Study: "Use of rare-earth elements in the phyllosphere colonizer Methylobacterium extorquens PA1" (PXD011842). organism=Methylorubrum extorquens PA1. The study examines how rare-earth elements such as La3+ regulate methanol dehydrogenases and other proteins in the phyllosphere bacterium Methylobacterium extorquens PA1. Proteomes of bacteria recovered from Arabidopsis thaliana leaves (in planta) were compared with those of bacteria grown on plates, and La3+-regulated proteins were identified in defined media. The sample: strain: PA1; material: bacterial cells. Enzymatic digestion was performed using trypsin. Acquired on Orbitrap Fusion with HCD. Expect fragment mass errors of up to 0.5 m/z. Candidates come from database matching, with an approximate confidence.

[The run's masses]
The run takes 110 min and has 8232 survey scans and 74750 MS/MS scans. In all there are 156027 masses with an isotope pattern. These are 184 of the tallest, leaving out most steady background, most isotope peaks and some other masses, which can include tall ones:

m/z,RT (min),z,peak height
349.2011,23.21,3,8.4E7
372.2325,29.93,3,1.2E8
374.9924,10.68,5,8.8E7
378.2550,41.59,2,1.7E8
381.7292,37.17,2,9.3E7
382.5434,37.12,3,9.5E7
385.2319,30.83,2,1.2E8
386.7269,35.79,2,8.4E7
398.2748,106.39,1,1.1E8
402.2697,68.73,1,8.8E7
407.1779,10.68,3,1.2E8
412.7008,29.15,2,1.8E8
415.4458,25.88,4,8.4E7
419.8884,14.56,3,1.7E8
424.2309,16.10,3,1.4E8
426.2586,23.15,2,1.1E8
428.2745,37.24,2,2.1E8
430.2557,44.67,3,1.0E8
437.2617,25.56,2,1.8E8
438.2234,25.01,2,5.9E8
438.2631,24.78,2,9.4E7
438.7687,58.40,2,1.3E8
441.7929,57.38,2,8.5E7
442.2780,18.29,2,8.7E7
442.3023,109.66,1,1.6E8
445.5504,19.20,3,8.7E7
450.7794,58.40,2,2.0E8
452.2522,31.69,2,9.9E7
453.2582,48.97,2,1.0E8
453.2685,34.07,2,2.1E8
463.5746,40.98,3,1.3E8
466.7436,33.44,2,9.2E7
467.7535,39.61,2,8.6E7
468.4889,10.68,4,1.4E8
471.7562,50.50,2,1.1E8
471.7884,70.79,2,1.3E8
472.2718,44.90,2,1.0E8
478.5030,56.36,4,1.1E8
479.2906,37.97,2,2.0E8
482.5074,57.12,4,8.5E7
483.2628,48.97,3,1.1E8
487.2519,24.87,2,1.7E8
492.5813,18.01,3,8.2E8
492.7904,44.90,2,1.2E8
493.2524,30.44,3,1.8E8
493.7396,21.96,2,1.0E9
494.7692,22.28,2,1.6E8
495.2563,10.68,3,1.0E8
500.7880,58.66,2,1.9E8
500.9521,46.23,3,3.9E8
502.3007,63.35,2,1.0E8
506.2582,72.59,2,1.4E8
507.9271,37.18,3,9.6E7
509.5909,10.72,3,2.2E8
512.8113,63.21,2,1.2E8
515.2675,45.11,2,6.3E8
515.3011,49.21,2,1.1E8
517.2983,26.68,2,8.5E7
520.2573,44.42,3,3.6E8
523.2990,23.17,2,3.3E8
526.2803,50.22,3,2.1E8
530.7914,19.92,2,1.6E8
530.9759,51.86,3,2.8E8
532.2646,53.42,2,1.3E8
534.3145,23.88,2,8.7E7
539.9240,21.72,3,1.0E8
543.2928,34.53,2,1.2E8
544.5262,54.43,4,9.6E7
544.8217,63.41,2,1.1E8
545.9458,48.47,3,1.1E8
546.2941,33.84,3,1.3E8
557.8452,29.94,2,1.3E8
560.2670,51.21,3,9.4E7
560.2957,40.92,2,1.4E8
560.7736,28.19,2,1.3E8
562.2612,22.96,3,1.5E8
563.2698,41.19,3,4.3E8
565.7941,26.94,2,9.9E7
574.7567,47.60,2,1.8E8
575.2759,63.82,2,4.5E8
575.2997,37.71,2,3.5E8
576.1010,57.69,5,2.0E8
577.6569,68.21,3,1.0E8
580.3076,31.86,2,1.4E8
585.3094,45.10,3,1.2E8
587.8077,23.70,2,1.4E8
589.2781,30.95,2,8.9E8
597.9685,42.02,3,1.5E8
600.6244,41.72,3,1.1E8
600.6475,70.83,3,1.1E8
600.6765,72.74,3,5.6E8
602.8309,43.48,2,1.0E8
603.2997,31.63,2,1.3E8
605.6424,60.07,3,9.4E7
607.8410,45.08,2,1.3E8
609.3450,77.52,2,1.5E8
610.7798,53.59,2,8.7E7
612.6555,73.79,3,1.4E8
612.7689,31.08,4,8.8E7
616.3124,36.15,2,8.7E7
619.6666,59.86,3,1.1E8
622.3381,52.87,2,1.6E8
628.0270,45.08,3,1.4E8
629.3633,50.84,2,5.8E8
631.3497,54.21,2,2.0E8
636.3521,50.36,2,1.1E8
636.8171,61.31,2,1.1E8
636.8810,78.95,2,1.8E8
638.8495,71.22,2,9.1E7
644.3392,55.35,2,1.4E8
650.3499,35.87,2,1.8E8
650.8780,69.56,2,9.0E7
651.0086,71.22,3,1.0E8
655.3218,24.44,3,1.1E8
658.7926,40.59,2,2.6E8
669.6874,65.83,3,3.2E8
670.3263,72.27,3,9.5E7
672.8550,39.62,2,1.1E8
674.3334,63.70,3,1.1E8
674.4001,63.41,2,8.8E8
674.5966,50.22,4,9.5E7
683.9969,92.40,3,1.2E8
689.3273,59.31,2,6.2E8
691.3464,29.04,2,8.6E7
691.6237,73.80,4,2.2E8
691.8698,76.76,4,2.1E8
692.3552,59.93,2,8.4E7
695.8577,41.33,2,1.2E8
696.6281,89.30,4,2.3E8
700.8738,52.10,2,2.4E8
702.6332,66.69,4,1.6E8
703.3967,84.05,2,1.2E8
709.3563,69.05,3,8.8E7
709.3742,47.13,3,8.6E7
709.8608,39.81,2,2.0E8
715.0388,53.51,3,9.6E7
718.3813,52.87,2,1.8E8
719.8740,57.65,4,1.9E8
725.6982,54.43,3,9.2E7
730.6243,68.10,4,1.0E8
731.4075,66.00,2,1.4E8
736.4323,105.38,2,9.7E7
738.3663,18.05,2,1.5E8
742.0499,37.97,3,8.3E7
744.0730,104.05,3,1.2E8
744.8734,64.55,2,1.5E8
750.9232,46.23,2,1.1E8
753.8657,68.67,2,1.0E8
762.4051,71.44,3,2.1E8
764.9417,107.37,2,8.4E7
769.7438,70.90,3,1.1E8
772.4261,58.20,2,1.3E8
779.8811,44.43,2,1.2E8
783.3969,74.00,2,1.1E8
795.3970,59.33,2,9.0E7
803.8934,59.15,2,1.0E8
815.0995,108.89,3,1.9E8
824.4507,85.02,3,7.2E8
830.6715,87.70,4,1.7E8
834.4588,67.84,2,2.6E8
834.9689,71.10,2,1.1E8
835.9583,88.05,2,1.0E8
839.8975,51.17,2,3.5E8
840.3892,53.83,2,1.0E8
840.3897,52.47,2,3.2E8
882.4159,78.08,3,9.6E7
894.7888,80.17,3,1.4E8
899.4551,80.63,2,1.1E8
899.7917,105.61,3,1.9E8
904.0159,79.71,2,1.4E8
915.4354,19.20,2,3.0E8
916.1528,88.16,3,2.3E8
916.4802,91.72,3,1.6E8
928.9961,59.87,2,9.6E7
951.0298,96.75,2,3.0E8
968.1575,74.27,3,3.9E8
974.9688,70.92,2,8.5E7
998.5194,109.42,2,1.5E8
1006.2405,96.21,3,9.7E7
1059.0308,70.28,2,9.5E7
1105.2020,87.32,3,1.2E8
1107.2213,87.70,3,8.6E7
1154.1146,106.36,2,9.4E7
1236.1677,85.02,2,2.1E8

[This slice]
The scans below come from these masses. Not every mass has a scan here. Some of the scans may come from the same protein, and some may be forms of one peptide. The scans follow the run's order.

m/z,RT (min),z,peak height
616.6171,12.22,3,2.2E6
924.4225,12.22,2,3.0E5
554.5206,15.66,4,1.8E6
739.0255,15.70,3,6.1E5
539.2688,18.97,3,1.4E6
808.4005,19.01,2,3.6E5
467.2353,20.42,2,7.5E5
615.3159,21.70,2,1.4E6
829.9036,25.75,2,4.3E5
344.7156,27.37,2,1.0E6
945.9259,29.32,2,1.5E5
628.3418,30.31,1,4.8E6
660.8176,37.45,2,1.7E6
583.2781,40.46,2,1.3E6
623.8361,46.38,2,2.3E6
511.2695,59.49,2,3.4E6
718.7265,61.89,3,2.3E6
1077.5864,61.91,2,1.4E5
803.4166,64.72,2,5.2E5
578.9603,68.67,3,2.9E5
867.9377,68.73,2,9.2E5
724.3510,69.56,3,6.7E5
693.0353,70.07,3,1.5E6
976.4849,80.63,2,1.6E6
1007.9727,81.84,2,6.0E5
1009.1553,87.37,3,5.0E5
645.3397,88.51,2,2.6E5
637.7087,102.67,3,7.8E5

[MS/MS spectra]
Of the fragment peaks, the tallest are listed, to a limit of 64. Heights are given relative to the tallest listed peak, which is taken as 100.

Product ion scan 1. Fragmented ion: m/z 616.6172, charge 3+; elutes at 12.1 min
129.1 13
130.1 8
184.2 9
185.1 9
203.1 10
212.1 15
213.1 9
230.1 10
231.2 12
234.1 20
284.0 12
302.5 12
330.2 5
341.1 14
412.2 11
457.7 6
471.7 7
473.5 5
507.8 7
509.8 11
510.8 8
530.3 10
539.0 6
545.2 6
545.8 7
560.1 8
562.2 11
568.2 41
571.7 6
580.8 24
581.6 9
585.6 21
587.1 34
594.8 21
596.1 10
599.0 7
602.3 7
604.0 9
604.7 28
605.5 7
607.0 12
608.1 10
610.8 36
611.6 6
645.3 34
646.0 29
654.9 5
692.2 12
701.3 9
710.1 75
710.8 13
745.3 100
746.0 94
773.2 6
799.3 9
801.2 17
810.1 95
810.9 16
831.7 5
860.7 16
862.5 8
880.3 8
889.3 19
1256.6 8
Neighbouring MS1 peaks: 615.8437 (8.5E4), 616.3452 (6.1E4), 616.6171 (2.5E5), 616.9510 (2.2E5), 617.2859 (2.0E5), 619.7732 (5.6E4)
Assignments:
* 234.1 = y2
* 862.5 = y9
* 509.8 = y10++
* 545.2 = y11++
* 580.8 = y12++
* 645.3 = y13++
* 710.1 = y14++
* 745.3 = y15++
* 810.1 = y16++
* 860.7 = y17++
* 889.3 = y18++
* 129.1 = b2
* 230.1 = b3
* 571.7 = y12-H2O++
* 212.1 = b3-H2O
* 341.1 = b4-H2O
* 412.2 = b5-H2O
* 610.8 = precursor-H2O+++
What it could be: {"AGTEAEEAARGNSPSGESK": 0.99}
From: Uncharacterized protein (KEC54_22050, A0A1P8QPY1, Methylorubrum extorquens)

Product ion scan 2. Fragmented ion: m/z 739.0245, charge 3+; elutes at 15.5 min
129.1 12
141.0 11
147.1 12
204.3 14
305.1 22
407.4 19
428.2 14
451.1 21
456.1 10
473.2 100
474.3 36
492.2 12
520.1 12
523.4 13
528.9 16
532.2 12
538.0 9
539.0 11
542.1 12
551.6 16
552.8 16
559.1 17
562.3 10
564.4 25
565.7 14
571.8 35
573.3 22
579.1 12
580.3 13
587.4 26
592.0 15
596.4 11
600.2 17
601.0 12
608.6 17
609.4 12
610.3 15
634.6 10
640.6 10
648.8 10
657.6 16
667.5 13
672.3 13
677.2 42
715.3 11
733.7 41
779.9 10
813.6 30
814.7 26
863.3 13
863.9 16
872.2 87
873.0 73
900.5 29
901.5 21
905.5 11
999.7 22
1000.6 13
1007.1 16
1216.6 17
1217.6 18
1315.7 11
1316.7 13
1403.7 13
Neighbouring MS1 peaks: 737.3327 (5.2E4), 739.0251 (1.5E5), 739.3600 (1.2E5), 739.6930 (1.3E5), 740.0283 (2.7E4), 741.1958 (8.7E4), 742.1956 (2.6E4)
Assignments:
* 147.1 = y1
* 204.3 = y2
* 305.1 = y3
* 473.2 = y5
* 813.6 = y8
* 407.4 = y8++
* 900.5 = y9
* 999.7 = y10
* 571.8 = y12++
* 677.2 = y20+++
* 715.3 = b6
* 538.0 = b10++
* 573.3 = b11++
* 1216.6 = b12
* 1315.7 = b13
* 872.2 = b17++
* 129.1 = y1-H2O
* 562.3 = y12-H2O++
* 564.4 = b11-H2O++
* 474.3 = y5 isotope
* 901.5 = y9 isotope
* 1000.6 = y10 isotope
What it could be: {"ADEQRDQSSGAAVSPKDPATGK": 0.99}
From: Uncharacterized protein (KEC54_22050, A0A1P8QPY1, Methylorubrum extorquens)

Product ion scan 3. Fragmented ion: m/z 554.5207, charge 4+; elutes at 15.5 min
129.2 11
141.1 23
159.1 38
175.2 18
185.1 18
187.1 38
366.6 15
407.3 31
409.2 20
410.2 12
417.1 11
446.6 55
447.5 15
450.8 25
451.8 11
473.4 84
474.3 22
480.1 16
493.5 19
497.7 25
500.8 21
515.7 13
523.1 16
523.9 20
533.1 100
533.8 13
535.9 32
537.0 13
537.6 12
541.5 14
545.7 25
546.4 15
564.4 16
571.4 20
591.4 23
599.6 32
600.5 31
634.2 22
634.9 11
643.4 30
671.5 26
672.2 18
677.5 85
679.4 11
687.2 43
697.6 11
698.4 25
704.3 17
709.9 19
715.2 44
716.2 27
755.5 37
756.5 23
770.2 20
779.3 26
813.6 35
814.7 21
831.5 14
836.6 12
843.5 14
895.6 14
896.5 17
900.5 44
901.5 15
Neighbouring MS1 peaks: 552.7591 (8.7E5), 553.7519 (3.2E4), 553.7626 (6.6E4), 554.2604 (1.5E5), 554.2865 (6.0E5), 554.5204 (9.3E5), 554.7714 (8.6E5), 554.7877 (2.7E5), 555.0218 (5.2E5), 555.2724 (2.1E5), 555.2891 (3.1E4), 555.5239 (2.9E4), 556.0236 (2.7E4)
The same neutral mass as scan 2, at another charge and at about the same time. Shared peaks include that scan's b6, y5, y8, y8++, y9 and y20+++.
Assignments:
* 473.4 = y5
* 813.6 = y8
* 407.3 = y8++
* 900.5 = y9
* 535.9 = y11++
* 643.4 = y14++
* 687.2 = y15++
* 677.5 = y20+++
* 187.1 = b2
* 715.2 = b6
* 843.5 = b7
* 129.2 = y1-H2O
* 564.4 = b11-H2O++
* 159.1 = a2
* 698.4 = y7-H2O or b6-NH3
* 474.3 = y5 isotope
* 716.2 = b6 isotope
* 901.5 = y9 isotope
What it could be: {"ADEQRDQSSGAAVSPKDPATGK": 0.99}
From: Uncharacterized protein (KEC54_22050, A0A1P8QPY1, Methylorubrum extorquens)

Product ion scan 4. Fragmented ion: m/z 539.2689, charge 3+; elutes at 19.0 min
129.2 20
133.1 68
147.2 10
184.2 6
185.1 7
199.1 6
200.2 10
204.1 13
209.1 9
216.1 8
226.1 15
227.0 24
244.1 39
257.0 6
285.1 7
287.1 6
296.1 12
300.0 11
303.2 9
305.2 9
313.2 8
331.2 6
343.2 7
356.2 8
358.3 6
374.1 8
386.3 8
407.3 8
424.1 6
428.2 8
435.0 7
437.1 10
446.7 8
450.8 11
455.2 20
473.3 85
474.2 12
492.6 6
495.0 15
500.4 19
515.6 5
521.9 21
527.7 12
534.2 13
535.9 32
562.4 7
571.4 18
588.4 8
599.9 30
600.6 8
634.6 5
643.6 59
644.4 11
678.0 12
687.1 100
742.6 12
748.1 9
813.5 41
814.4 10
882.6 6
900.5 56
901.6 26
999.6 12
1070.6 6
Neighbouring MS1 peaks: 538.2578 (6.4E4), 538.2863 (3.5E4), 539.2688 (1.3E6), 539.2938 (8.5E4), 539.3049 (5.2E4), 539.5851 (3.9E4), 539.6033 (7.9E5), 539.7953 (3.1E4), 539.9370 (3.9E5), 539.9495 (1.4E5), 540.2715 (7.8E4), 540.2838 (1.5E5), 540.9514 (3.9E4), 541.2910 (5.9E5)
Compared with scan 2, the neutral mass is about 599.27 Da lighter. Recurring here: scan 2's y1, y2, y3, y5, y8, y8++, y10 and y12++.
Assignments:
* 147.2 = y1
* 204.1 = y2
* 305.2 = y3
* 473.3 = y5
* 588.4 = y6
* 813.5 = y8
* 407.3 = y8++
* 999.6 = y10
* 500.4 = y10++
* 1070.6 = y11
* 535.9 = y11++
* 571.4 = y12++
* 599.9 = y13++
* 643.6 = y14++
* 687.1 = y15++
* 244.1 = b2
* 331.2 = b3
* 287.1 = y3-H2O
* 358.3 = y4-H2O
* 562.4 = y12-H2O++
* 634.6 = y14-H2O++
* 678.0 = y15-H2O++
* 226.1 = b2-H2O
* 227.0 = b2-NH3
* 313.2 = b3-H2O
* 216.1 = a2
* 303.2 = a3
* 450.8 = y9++ or b10++
* 900.5 = y9 or b10
* 474.2 = y5 isotope
* 814.4 = y8 isotope
What it could be: {"DQSSGAAVSPKDPATGK": 0.99}
From: Uncharacterized protein (KEC54_22050, A0A1P8QPY1, Methylorubrum extorquens)

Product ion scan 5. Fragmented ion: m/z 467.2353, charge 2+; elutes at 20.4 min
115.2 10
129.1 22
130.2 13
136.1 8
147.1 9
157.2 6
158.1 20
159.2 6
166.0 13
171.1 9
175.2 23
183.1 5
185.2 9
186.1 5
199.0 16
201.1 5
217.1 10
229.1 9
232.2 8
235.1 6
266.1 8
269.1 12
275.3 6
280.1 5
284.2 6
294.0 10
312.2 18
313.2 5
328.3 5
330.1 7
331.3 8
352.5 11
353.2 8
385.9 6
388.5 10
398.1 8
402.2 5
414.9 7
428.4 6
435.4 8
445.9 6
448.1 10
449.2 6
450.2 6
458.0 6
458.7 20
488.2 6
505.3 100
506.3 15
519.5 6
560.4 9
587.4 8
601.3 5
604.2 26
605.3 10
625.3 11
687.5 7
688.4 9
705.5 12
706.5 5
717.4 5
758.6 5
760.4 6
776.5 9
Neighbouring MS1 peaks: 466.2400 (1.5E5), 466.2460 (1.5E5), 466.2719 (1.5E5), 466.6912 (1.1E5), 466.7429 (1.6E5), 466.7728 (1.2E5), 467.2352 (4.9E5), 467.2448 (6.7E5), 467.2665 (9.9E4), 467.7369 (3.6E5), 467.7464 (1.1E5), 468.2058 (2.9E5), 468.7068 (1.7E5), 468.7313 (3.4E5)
Assignments:
* 175.2 = y1
* 448.1 = y4
* 505.3 = y5
* 604.2 = y6
* 717.4 = y7
* 217.1 = b2
* 330.1 = b3
* 158.1 = y1-NH3
* 488.2 = y5-NH3
* 199.0 = b2-H2O
* 312.2 = b3-H2O
* 506.3 = y5 isotope
* 605.3 = y6 isotope
What it could be: {"ESIVGSADR": 0.99}
From: Apolipoprotein A1/A4/E (KEC54_25680, A0AAX3WDI4, Methylorubrum extorquens)

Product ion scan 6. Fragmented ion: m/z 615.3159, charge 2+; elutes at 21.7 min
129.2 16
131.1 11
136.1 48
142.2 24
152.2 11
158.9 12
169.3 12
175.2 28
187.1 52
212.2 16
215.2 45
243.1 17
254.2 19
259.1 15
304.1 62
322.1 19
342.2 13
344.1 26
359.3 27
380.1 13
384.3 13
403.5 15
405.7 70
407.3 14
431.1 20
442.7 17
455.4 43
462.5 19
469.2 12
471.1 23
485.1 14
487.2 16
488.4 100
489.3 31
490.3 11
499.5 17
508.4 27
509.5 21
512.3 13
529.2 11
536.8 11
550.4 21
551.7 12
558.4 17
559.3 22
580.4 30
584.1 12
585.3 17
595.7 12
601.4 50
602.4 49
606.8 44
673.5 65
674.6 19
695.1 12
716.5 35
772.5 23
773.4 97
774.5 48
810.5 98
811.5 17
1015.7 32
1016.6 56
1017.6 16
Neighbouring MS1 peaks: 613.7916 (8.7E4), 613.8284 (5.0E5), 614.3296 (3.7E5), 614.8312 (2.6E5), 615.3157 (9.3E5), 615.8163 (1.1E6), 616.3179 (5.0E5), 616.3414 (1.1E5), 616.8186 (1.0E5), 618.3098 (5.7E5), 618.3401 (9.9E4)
Assignments:
* 175.2 = y1
* 488.4 = y6
* 601.4 = y7
* 716.5 = y8
* 773.4 = y9
* 1015.7 = y12
* 508.4 = y12++
* 215.2 = b2
* 254.2 = b3-H2O
* 187.1 = a2
* 489.3 = y6 isotope
* 774.5 = y9 isotope
What it could be: {"ITGGQGDLGGGAAR": 0.99}
From: Putative ABC transporter, permease (TK0001_6176, A0A2N9AZI2, Methylorubrum extorquens)

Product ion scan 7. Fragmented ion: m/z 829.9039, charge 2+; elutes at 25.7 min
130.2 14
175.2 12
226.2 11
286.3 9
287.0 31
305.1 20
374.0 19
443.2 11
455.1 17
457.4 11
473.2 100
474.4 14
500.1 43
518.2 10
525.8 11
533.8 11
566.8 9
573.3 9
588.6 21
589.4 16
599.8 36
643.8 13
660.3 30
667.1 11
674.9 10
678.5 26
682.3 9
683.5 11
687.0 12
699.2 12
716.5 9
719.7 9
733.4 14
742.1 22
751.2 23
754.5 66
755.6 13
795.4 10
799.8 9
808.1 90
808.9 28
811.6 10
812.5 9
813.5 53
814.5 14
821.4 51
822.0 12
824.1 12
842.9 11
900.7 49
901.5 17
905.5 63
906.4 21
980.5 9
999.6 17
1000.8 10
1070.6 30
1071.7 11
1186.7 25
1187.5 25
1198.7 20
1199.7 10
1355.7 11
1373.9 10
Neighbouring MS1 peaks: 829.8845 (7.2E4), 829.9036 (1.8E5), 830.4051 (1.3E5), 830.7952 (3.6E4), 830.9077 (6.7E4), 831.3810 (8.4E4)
Against scan 4, this peptide measures about 43.01 Da heavier. The peaks in common include that scan's y3, y5, y8, y10, y11, y13++ and y15++. Moved by the same mass: scan 4's b2 to 287.0, b3 to 374.0.
Assignments:
* 305.1 = y3
* 473.2 = y5
* 716.5 = y7
* 813.5 = y8
* 900.7 = y9
* 999.6 = y10
* 1070.6 = y11
* 1198.7 = y13
* 599.8 = y13++
* 687.0 = y15++
* 751.2 = y16++
* 287.0 = b2
* 374.0 = b3
* 518.2 = b5
* 660.3 = b7
* 1186.7 = b12
* 130.2 = y1-NH3
* 795.4 = y8-H2O
* 1355.7 = y15-NH3
* 443.2 = b4-H2O
* 500.1 = b5-H2O or y10++
* 821.4 = precursor-H2O++
* 474.4 = y5 isotope
* 814.5 = y8 isotope
* 901.5 = y9 isotope
* 1071.7 = y11 isotope
* 1199.7 = y13 isotope
What it could be: {"[Carbamyl]-DQSSGAAVSPKDPATGK": 0.85}
From: Uncharacterized protein (KEC54_22050, A0A1P8QPY1, Methylorubrum extorquens)

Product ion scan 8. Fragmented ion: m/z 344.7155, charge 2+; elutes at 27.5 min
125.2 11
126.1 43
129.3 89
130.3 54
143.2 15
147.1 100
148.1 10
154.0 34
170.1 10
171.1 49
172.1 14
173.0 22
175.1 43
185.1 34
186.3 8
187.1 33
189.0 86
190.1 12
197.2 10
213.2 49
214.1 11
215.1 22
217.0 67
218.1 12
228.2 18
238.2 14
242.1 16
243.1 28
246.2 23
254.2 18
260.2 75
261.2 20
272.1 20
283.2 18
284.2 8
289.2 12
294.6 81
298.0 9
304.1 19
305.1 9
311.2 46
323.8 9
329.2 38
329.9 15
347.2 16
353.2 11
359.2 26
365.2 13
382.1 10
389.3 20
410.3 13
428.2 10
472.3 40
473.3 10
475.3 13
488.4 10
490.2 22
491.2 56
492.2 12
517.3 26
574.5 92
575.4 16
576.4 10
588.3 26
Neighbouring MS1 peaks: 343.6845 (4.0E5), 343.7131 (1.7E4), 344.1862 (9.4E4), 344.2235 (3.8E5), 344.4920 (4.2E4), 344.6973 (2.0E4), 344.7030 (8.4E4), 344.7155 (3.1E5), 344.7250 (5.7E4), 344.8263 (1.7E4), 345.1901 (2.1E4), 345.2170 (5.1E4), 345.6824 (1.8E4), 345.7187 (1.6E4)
Assignments:
* 304.1 = y3
* 215.1 = b2
* 272.1 = b3
* 185.1 = y2-H2O
* 197.2 = b2-H2O
* 254.2 = b3-H2O
* 187.1 = a2
What it could be: {"ITGLTAL": 0.40}
From: Apolipoprotein A1/A4/E (KEC54_25680, A0AAX3WDI4, Methylorubrum extorquens), if the peptide is right

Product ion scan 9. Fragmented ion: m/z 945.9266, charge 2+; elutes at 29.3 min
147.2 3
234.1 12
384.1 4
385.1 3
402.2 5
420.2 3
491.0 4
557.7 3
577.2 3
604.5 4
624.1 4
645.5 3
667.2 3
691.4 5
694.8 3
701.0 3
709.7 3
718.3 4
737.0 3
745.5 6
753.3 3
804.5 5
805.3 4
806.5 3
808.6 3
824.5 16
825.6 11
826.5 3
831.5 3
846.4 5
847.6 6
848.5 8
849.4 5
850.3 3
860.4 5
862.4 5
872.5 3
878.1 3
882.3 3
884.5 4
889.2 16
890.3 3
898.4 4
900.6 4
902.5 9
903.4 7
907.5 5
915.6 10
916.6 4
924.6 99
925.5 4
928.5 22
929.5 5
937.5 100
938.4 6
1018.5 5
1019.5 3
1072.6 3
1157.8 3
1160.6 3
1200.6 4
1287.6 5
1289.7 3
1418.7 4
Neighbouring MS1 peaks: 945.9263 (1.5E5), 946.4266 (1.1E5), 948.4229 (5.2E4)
Against scan 1, the neutral mass is about 43.01 Da heavier. The peaks in common include scan 1's y2, y9, y13++, y15++, y17++ and y18++.
Assignments:
* 147.2 = y1
* 234.1 = y2
* 420.2 = y4
* 691.4 = y7
* 862.4 = y9
* 1018.5 = y10
* 1160.6 = y12
* 1289.7 = y13
* 645.5 = y13++
* 1418.7 = y14
* 745.5 = y15++
* 860.4 = y17++
* 889.2 = y18++
* 1200.6 = b12
* 1287.6 = b13
* 1072.6 = y11-NH3
* 384.1 = b4-H2O
* 1019.5 = y10 isotope
What it could be: {"[Carbamyl]-AGTEAEEAARGNSPSGESK": 0.90}
From: Uncharacterized protein (KEC54_22050, A0A1P8QPY1, Methylorubrum extorquens)

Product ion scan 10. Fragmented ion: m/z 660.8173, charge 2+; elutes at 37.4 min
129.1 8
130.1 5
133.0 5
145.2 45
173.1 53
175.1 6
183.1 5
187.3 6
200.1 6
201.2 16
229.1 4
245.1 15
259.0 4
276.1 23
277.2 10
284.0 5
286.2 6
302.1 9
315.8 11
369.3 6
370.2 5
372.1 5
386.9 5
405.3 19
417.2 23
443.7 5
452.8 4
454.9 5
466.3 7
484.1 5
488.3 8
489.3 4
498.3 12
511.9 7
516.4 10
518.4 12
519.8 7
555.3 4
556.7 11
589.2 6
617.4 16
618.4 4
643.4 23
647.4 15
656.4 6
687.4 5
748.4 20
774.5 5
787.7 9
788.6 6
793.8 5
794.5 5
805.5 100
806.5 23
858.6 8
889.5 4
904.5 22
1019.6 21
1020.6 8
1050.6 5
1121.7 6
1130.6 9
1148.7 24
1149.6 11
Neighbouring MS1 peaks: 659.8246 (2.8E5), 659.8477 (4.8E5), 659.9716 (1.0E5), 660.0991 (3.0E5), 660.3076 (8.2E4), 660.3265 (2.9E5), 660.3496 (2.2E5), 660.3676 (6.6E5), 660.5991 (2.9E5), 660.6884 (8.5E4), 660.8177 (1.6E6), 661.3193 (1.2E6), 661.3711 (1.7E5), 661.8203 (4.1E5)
Assignments:
* 175.1 = y1
* 276.1 = y2
* 405.3 = y3
* 518.4 = y4
* 647.4 = y5
* 748.4 = y6
* 805.5 = y7
* 904.5 = y8
* 452.8 = y8++
* 1019.6 = y9
* 1148.7 = y10
* 173.1 = b2
* 302.1 = b3
* 417.2 = b4
* 516.4 = b5
* 1130.6 = y10-H2O
* 498.3 = b5-H2O
* 555.3 = b6-H2O
* 656.4 = b7-H2O
* 145.2 = a2
* 488.3 = a5
* 806.5 = y7 isotope
* 1020.6 = y9 isotope
* 1149.6 = y10 isotope
What it could be: {"TAEDVGTELETR": 0.99}
From: a variant or close relative of Apolipoprotein A1/A4/E (KEC54_25680, A0AAX3WDI4, Methylorubrum extorquens)

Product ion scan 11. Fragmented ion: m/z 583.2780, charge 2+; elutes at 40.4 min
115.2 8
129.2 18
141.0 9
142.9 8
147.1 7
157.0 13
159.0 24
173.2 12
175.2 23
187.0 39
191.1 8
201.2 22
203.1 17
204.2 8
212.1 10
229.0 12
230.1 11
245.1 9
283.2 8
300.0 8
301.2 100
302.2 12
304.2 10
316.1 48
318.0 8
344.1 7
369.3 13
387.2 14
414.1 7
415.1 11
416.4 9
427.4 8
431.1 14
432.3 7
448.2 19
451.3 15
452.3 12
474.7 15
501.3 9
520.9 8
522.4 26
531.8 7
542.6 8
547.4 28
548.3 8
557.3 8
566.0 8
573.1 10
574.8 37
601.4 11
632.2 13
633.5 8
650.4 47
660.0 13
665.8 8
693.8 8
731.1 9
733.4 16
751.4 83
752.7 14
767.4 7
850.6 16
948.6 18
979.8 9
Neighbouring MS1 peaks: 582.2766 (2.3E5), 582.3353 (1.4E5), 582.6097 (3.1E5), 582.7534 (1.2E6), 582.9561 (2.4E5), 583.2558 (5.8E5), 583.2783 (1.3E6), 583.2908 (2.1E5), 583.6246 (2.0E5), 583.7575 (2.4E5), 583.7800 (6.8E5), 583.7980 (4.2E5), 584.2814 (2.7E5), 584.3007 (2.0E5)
Assignments:
* 175.2 = y1
* 304.2 = y2
* 451.3 = y3
* 522.4 = y4
* 650.4 = y5
* 751.4 = y6
* 850.6 = y7
* 187.0 = b2
* 316.1 = b3
* 733.4 = y6-H2O
* 387.2 = a4
What it could be: {"ADEVTQAFER": 0.99}
From: Apolipoprotein A1/A4/E (KEC54_25680, A0AAX3WDI4, Methylorubrum extorquens)

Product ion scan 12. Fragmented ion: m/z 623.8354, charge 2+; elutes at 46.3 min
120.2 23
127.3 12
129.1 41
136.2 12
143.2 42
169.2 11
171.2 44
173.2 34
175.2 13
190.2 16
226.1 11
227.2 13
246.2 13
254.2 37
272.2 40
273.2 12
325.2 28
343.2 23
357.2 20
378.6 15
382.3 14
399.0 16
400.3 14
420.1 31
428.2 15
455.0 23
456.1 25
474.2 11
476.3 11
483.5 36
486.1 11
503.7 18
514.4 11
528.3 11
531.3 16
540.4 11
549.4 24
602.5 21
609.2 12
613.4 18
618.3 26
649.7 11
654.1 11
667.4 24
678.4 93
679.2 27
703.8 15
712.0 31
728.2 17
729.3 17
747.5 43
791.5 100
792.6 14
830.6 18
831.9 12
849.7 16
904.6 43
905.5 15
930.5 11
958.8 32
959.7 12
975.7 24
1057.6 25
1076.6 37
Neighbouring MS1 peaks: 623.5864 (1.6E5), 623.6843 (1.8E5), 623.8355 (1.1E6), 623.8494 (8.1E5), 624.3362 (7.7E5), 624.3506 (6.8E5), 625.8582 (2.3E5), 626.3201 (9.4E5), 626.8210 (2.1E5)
Assignments:
* 175.2 = y1
* 420.1 = y4
* 549.4 = y5
* 678.4 = y6
* 791.5 = y7
* 904.6 = y8
* 975.7 = y9
* 1076.6 = y10
* 171.2 = b2
* 272.2 = b3
* 343.2 = b4
* 456.1 = b5
* 531.3 = y5-H2O
* 254.2 = b3-H2O
* 325.2 = b4-H2O
* 143.2 = a2
* 428.2 = a5
* 679.2 = y6 isotope
* 792.6 = y7 isotope
* 905.5 = y8 isotope
What it could be: {"AVTALIEEGTSR": 0.99}
From: a variant or close relative of Apolipoprotein A1/A4/E (KEC54_25680, A0AAX3WDI4, Methylorubrum extorquens)

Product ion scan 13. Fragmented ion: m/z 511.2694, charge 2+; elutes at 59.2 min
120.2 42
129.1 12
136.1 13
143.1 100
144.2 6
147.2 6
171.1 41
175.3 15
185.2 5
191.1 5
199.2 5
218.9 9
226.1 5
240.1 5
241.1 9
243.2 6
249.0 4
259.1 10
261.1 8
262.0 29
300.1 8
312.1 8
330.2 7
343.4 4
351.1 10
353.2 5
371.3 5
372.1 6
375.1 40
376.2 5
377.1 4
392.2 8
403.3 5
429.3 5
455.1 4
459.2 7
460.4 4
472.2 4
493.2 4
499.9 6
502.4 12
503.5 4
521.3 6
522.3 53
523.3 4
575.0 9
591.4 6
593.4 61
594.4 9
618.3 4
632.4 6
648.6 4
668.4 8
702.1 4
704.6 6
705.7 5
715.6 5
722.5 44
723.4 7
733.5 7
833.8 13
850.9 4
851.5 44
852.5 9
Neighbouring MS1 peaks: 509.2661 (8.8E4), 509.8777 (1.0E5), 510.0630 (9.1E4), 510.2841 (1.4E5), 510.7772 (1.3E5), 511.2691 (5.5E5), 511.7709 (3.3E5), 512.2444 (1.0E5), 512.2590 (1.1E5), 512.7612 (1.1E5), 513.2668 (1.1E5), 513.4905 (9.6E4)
Assignments:
* 175.3 = y1
* 262.0 = y2
* 375.1 = y3
* 522.3 = y4
* 593.4 = y5
* 722.5 = y6
* 851.5 = y7
* 171.1 = b2
* 300.1 = b3
* 429.3 = b4
* 143.1 = a2
* 502.4 = precursor-H2O++
* 120.2 = imm F
* 376.2 = y3 isotope
* 523.3 = y4 isotope
* 594.4 = y5 isotope
* 723.4 = y6 isotope
* 852.5 = y7 isotope
What it could be: {"GLEEAFLSR": 0.99}
From: Apolipoprotein A1/A4/E (KEC54_25680, A0AAX3WDI4, Methylorubrum extorquens)

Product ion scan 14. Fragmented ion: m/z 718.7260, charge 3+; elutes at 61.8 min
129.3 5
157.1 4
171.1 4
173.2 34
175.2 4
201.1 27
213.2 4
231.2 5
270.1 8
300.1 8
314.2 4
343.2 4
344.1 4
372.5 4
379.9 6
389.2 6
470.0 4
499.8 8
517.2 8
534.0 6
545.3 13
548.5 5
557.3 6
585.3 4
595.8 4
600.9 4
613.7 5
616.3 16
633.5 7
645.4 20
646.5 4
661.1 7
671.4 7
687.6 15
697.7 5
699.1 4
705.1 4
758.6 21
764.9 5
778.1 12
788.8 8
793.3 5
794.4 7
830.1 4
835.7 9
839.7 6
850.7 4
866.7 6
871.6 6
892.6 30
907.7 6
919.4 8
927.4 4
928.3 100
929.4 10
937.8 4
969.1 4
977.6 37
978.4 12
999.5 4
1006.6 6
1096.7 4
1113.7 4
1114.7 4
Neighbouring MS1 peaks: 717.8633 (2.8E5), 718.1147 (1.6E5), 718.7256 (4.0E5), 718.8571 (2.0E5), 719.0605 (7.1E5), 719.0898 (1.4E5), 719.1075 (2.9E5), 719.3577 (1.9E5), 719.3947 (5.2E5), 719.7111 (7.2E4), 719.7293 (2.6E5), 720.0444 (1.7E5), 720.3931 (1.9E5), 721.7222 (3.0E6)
Assignments:
* 175.2 = y1
* 389.2 = y3
* 517.2 = y4
* 645.4 = y5
* 758.6 = y6
* 778.1 = y13++
* 835.7 = y14++
* 892.6 = y15++
* 977.6 = y17++
* 201.1 = b2
* 300.1 = b3
* 999.5 = b9
* 1113.7 = b10
* 157.1 = y1-H2O
* 173.2 = a2
* 928.3 = y16++ or y8
* 646.5 = y5 isotope
What it could be: {"SLVANDDRQNIGILQQTLR": 0.99}
From: Apolipoprotein A1/A4/E (KEC54_25680, A0AAX3WDI4, Methylorubrum extorquens)

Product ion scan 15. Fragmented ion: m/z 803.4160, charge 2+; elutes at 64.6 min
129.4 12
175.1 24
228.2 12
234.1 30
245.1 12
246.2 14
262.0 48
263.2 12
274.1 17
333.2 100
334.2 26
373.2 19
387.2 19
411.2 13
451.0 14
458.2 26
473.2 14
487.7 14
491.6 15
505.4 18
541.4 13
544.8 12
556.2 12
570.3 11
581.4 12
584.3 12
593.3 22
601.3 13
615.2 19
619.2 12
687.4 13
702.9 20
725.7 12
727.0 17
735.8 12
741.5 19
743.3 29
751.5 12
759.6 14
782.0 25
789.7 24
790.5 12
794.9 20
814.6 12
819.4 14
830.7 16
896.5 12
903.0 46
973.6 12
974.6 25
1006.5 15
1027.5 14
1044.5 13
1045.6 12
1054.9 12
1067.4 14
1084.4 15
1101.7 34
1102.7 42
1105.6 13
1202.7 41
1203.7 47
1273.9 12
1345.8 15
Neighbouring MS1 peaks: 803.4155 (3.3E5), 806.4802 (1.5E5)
Assignments:
* 175.1 = y1
* 274.1 = y2
* 458.2 = y4
* 789.7 = y7
* 973.6 = y9
* 1044.5 = y10
* 1101.7 = y11
* 1202.7 = y12
* 1273.9 = y13
* 262.0 = b2
* 333.2 = b3
* 505.4 = b5
* 1027.5 = y10-NH3
* 245.1 = b2-NH3
* 387.2 = b4-NH3
* 615.2 = b7-H2O
* 234.1 = a2
* 790.5 = y7 isotope
What it could be: {"NFAATGAAISEDIAVR": 0.99}
From: Apolipoprotein A1/A4/E (KEC54_25680, A0AAX3WDI4, Methylorubrum extorquens)

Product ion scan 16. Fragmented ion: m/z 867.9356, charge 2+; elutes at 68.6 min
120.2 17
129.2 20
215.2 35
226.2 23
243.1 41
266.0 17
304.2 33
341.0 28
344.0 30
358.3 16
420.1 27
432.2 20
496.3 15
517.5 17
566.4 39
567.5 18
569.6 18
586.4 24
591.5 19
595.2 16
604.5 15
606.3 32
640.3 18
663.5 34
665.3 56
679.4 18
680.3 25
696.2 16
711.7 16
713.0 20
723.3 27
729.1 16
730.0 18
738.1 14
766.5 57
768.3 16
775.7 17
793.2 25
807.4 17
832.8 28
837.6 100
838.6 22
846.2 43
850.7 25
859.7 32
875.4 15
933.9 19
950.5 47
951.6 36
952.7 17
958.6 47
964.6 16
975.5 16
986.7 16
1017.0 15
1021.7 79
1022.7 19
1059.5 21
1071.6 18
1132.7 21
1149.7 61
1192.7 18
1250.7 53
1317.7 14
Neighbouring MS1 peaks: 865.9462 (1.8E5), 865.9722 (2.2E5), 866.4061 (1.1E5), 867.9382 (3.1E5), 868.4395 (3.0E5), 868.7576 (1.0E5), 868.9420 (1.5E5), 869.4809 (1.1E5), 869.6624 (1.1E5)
Assignments:
* 304.2 = y2
* 566.4 = y4
* 665.3 = y5
* 766.5 = y6
* 837.6 = y7
* 950.5 = y8
* 1021.7 = y9
* 1149.7 = y10
* 1250.7 = y11
* 243.1 = b2
* 586.4 = b5
* 1132.7 = y10-NH3
* 768.3 = b7-NH3
* 215.2 = a2
* 120.2 = imm F
* 567.5 = y4 isotope
* 838.6 = y7 isotope
* 951.6 = y8 isotope
* 1022.7 = y9 isotope
What it could be: {"LENQTQALATVFDER": 0.99}
From: a variant or close relative of Apolipoprotein A1/A4/E (KEC54_25680, A0AAX3WDI4, Methylorubrum extorquens)

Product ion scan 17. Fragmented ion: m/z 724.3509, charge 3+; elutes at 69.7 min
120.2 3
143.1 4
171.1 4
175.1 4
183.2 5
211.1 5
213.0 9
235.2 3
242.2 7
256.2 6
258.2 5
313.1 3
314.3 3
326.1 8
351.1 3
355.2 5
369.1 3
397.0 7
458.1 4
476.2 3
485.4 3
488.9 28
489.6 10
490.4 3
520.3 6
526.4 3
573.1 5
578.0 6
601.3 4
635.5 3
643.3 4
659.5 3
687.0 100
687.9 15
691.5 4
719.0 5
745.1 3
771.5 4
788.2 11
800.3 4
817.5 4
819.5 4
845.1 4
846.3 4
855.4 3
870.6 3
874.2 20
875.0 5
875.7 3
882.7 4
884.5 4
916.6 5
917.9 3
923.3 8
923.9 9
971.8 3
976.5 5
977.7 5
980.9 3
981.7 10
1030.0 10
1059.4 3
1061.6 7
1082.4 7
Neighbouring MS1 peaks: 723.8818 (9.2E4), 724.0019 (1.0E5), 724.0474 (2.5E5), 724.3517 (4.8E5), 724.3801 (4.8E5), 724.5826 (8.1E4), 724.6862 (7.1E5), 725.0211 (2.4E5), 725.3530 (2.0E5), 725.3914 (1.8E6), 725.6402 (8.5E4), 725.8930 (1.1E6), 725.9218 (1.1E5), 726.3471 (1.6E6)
Assignments:
* 175.1 = y1
* 976.5 = y9
* 488.9 = y9++
* 687.0 = y13++
* 788.2 = y15++
* 874.2 = y17++
* 923.9 = y18++
* 980.9 = y19++
* 211.1 = b2
* 326.1 = b3
* 213.0 = b4++
* 183.2 = a2
* 120.2 = imm F
What it could be: {"LPDVGDSDPLADPFSEAGGRR": 0.90}
From: Apolipoprotein A1/A4/E (KEC54_25680, A0AAX3WDI4, Methylorubrum extorquens)

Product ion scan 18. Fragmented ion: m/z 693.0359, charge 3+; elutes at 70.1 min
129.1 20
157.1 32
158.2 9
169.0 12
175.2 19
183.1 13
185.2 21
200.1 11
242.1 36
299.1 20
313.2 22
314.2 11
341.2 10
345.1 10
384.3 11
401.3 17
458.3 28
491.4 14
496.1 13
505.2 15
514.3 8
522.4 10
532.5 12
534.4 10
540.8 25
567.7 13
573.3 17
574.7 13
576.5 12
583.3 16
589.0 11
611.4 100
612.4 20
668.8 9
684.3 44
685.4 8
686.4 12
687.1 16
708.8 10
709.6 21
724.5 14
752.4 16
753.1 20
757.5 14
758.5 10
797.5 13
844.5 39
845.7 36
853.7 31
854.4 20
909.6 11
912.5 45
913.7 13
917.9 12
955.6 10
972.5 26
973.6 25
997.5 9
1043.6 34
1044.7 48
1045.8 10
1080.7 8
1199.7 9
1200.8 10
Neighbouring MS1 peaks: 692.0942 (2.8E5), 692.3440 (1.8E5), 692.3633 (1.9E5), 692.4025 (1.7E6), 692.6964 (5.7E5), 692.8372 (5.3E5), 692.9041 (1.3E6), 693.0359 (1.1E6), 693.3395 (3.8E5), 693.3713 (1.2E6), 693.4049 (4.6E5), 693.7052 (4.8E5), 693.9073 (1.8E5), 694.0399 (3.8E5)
Assignments:
* 175.2 = y1
* 401.3 = y3
* 514.3 = y4
* 611.4 = y5
* 724.5 = y6
* 997.5 = y9
* 583.3 = y11++
* 684.3 = b6
* 797.5 = b7
* 912.5 = b8
* 505.2 = b9++
* 1080.7 = b10
* 540.8 = b10++
* 576.5 = b11++
* 384.3 = y3-NH3
* 129.1 = a1
* 687.1 = precursor-H2O+++
* 612.4 = y5 isotope
* 685.4 = b6 isotope
* 913.7 = b8 isotope
What it could be: {"RTPTLDIDPAASDLPLPER": 0.99}
From: Apolipoprotein A1/A4/E (KEC54_25680, A0AAX3WDI4, Methylorubrum extorquens)

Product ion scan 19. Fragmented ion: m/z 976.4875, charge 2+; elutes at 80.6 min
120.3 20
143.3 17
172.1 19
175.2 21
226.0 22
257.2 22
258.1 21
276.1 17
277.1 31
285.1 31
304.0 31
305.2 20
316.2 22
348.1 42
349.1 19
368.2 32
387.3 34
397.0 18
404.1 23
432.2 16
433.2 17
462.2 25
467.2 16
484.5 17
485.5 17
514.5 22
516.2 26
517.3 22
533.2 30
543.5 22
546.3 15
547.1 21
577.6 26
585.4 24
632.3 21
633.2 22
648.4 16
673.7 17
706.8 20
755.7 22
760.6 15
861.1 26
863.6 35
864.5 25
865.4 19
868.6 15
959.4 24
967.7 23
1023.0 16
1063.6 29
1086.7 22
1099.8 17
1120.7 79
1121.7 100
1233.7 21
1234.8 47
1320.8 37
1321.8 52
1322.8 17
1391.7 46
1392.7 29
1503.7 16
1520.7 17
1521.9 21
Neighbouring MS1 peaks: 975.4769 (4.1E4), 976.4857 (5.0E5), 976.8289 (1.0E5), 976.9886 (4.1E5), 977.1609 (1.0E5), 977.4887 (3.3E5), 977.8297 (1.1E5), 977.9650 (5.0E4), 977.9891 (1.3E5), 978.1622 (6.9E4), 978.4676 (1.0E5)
Assignments:
* 175.2 = y1
* 304.0 = y2
* 433.2 = y3
* 546.3 = y4
* 863.6 = y7
* 1063.6 = y9
* 1120.7 = y10
* 1233.7 = y11
* 1320.8 = y12
* 1391.7 = y13
* 1520.7 = y14
* 285.1 = b4
* 432.2 = b5
* 632.3 = b7
* 1503.7 = y14-NH3
* 257.2 = a4
* 533.2 = a6
* 967.7 = precursor-H2O++
* 120.3 = imm F
* 864.5 = y7 isotope
* 1392.7 = y13 isotope
What it could be: {"VGGAFEASLGSLDTTLEER": 0.99}
From: a variant or close relative of Apolipoprotein A1/A4/E (KEC54_25680, A0AAX3WDI4, Methylorubrum extorquens)

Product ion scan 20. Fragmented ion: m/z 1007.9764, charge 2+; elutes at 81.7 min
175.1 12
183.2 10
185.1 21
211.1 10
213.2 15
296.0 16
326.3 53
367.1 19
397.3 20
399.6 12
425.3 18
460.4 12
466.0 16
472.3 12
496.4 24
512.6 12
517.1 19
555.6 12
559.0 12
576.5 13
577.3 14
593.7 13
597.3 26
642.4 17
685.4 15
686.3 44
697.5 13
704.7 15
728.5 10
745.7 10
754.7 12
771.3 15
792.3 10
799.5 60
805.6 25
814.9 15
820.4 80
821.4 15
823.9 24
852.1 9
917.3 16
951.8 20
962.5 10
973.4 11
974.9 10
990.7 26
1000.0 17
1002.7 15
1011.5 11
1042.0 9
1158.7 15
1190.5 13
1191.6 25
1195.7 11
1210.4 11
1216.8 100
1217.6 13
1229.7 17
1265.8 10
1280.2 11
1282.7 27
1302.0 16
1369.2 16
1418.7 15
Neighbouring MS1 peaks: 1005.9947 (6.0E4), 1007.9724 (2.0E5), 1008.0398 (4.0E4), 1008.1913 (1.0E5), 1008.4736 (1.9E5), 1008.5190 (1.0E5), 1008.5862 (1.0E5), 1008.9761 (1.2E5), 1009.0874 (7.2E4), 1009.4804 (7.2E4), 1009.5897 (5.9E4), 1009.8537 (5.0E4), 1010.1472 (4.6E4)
Against scan 17, this peptide measures about 156.09 Da lighter. Shared peaks include that scan's b2, b3 and y1. Shifted by that mass: that scan's y9 to 820.4 (y8 here).
Assignments:
* 175.1 = y1
* 576.5 = y6
* 820.4 = y8
* 1216.8 = y12
* 1418.7 = y14
* 951.8 = y19++
* 211.1 = b2
* 326.3 = b3
* 425.3 = b4
* 597.3 = b6
* 799.5 = b8
* 1195.7 = b12
* 472.3 = y5-NH3
* 183.2 = a2
* 397.3 = a4
* 771.3 = a8
* 821.4 = y8 isotope
* 1217.6 = y12 isotope
What it could be: {"LPDVGDSDPLADPFSEAGGR": 0.90}
From: Apolipoprotein A1/A4/E (KEC54_25680, A0AAX3WDI4, Methylorubrum extorquens)

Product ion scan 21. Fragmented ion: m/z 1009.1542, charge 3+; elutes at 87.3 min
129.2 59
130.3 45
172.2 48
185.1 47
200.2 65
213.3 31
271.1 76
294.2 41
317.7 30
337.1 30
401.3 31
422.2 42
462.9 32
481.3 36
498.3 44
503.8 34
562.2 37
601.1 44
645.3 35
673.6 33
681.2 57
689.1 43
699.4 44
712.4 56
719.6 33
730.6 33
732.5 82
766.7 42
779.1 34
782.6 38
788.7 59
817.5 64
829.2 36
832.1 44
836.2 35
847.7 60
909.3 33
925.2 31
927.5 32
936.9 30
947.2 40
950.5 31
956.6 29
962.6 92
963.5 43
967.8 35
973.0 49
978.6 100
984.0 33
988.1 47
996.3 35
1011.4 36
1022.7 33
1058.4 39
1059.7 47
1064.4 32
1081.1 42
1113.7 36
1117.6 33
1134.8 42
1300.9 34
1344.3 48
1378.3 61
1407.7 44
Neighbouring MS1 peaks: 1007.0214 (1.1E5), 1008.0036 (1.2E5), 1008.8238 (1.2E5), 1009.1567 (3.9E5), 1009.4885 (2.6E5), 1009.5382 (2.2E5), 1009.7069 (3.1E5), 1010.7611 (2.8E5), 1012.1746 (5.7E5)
Assignments: no ion series assigned
What it could be: unknown

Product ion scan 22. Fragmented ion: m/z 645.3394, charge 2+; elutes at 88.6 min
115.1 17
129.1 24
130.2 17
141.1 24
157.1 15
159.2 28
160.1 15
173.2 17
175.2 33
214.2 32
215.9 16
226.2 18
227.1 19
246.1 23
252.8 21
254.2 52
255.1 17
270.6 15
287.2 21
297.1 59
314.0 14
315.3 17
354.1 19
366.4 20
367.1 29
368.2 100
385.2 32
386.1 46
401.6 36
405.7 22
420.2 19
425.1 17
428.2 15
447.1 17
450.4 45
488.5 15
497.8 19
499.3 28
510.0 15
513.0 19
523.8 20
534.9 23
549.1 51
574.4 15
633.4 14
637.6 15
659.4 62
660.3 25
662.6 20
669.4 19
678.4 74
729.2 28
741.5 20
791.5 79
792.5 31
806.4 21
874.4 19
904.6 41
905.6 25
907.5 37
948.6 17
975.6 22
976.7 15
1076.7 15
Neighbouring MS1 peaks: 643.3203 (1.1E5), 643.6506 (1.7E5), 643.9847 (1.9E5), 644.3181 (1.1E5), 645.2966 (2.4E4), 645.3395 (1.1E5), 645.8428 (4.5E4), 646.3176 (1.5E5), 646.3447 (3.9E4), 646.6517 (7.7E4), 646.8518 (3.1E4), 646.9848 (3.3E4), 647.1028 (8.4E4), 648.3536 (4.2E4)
Relative to scan 12, this peptide measures about 43.01 Da heavier. Shared peaks include that scan's y1, y4, y5, y6, y7, y8, y9 and y10. Shifted by that mass: that scan's b2 to 214.2, b3 to 315.3, b4 to 386.1, b5 to 499.3.
Assignments:
* 175.2 = y1
* 420.2 = y4
* 549.1 = y5
* 678.4 = y6
* 791.5 = y7
* 904.6 = y8
* 975.6 = y9
* 488.5 = y9++
* 1076.7 = y10
* 115.1 = b1
* 214.2 = b2
* 315.3 = b3
* 386.1 = b4
* 499.3 = b5
* 741.5 = b7
* 157.1 = y1-H2O
* 297.1 = b3-H2O
* 368.2 = b4-H2O
* 287.2 = a3
* 792.5 = y7 isotope
* 905.6 = y8 isotope
* 976.7 = y9 isotope
What it could be: {"[Carbamyl]-AVTALIEEGTSR": 0.90}
From: a variant or close relative of Apolipoprotein A1/A4/E (KEC54_25680, A0AAX3WDI4, Methylorubrum extorquens)

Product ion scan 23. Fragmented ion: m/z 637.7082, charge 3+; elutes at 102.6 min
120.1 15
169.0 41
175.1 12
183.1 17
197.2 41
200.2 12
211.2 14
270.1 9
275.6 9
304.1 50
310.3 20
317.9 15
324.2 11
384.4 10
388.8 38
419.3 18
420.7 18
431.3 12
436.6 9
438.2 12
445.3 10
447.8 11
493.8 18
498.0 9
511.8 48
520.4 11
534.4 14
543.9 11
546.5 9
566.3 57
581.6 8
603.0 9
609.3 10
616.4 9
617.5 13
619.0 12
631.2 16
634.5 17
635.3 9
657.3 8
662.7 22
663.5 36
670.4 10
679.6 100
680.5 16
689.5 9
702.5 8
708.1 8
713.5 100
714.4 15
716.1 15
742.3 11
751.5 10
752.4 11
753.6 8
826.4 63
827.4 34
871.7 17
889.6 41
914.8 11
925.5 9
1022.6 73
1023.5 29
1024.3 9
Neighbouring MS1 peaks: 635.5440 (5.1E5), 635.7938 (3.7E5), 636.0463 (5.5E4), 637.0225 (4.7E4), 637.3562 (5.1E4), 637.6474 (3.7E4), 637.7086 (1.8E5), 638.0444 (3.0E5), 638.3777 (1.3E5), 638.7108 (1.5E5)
Assignments:
* 175.1 = y1
* 304.1 = y2
* 419.3 = y3
* 566.3 = y4
* 713.5 = y5
* 826.4 = y6
* 925.5 = y7
* 1022.6 = y8
* 511.8 = y8++
* 679.6 = b6
* 388.8 = b7++
* 889.6 = b8
* 445.3 = b8++
* 493.8 = b9++
* 211.2 = b2-NH3
* 200.2 = a2
* 120.1 = imm F
* 680.5 = b6 isotope
* 714.4 = y5 isotope
* 827.4 = y6 isotope
* 1023.5 = y8 isotope
What it could be: {"NLKPLLPLPVLFFDER": 0.99}
From: Putative pre-16S rRNA nuclease (TK0001_2403, A0A2N9ANT5, Methylorubrum extorquens)

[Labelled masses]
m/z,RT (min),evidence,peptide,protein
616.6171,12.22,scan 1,AGTEAEEAARGNSPSGESK,Uncharacterized protein (A0A1P8QPY1)
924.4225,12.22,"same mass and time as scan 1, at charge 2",AGTEAEEAARGNSPSGESK,Uncharacterized protein (A0A1P8QPY1)
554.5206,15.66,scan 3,ADEQRDQSSGAAVSPKDPATGK,Uncharacterized protein (A0A1P8QPY1)
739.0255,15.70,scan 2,ADEQRDQSSGAAVSPKDPATGK,Uncharacterized protein (A0A1P8QPY1)
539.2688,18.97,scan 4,DQSSGAAVSPKDPATGK,Uncharacterized protein (A0A1P8QPY1)
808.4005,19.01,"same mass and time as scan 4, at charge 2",DQSSGAAVSPKDPATGK,Uncharacterized protein (A0A1P8QPY1)
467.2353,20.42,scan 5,ESIVGSADR,Apolipoprotein A1/A4/E (A0AAX3WDI4)
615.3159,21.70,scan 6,ITGGQGDLGGGAAR,"Putative ABC transporter, permease (A0A2N9AZI2)"
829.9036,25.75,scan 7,[Carbamyl]-DQSSGAAVSPKDPATGK,Uncharacterized protein (A0A1P8QPY1)
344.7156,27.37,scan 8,ITGLTAL (only a guess),"Apolipoprotein A1/A4/E (A0AAX3WDI4), if the peptide is right"
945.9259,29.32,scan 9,[Carbamyl]-AGTEAEEAARGNSPSGESK,Uncharacterized protein (A0A1P8QPY1)
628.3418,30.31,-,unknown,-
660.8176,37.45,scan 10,TAEDVGTELETR,a variant or close relative of Apolipoprotein A1/A4/E (A0AAX3WDI4)
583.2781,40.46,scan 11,ADEVTQAFER,Apolipoprotein A1/A4/E (A0AAX3WDI4)
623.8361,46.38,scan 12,AVTALIEEGTSR,a variant or close relative of Apolipoprotein A1/A4/E (A0AAX3WDI4)
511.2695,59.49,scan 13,GLEEAFLSR,Apolipoprotein A1/A4/E (A0AAX3WDI4)
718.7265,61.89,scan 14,SLVANDDRQNIGILQQTLR,Apolipoprotein A1/A4/E (A0AAX3WDI4)
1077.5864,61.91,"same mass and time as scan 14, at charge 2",SLVANDDRQNIGILQQTLR,Apolipoprotein A1/A4/E (A0AAX3WDI4)
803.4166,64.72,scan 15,NFAATGAAISEDIAVR,Apolipoprotein A1/A4/E (A0AAX3WDI4)
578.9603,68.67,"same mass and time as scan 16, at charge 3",LENQTQALATVFDER,a variant or close relative of Apolipoprotein A1/A4/E (A0AAX3WDI4)
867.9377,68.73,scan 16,LENQTQALATVFDER,a variant or close relative of Apolipoprotein A1/A4/E (A0AAX3WDI4)
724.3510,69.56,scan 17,LPDVGDSDPLADPFSEAGGRR,Apolipoprotein A1/A4/E (A0AAX3WDI4)
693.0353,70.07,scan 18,RTPTLDIDPAASDLPLPER,Apolipoprotein A1/A4/E (A0AAX3WDI4)
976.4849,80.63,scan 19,VGGAFEASLGSLDTTLEER,a variant or close relative of Apolipoprotein A1/A4/E (A0AAX3WDI4)
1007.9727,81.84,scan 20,LPDVGDSDPLADPFSEAGGR,Apolipoprotein A1/A4/E (A0AAX3WDI4)
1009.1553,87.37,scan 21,unknown,-
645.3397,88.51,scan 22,[Carbamyl]-AVTALIEEGTSR,a variant or close relative of Apolipoprotein A1/A4/E (A0AAX3WDI4)
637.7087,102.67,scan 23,NLKPLLPLPVLFFDER,Putative pre-16S rRNA nuclease (A0A2N9ANT5)

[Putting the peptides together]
- Scans 1, 2, 3, 4, 7 and 9: 3 peptides of Uncharacterized protein (KEC54_22050, A0A1P8QPY1, Methylorubrum extorquens). These scans cover residues 2-23 and 34-52 of its 61 residues.
- Scans 5, 10, 11, 12, 13, 14, 15, 16, 17, 18, 19, 20 and 22: 12 peptides of Apolipoprotein A1/A4/E (KEC54_25680, A0AAX3WDI4, Methylorubrum extorquens) or of its close relatives. Scan 8 may belong here too.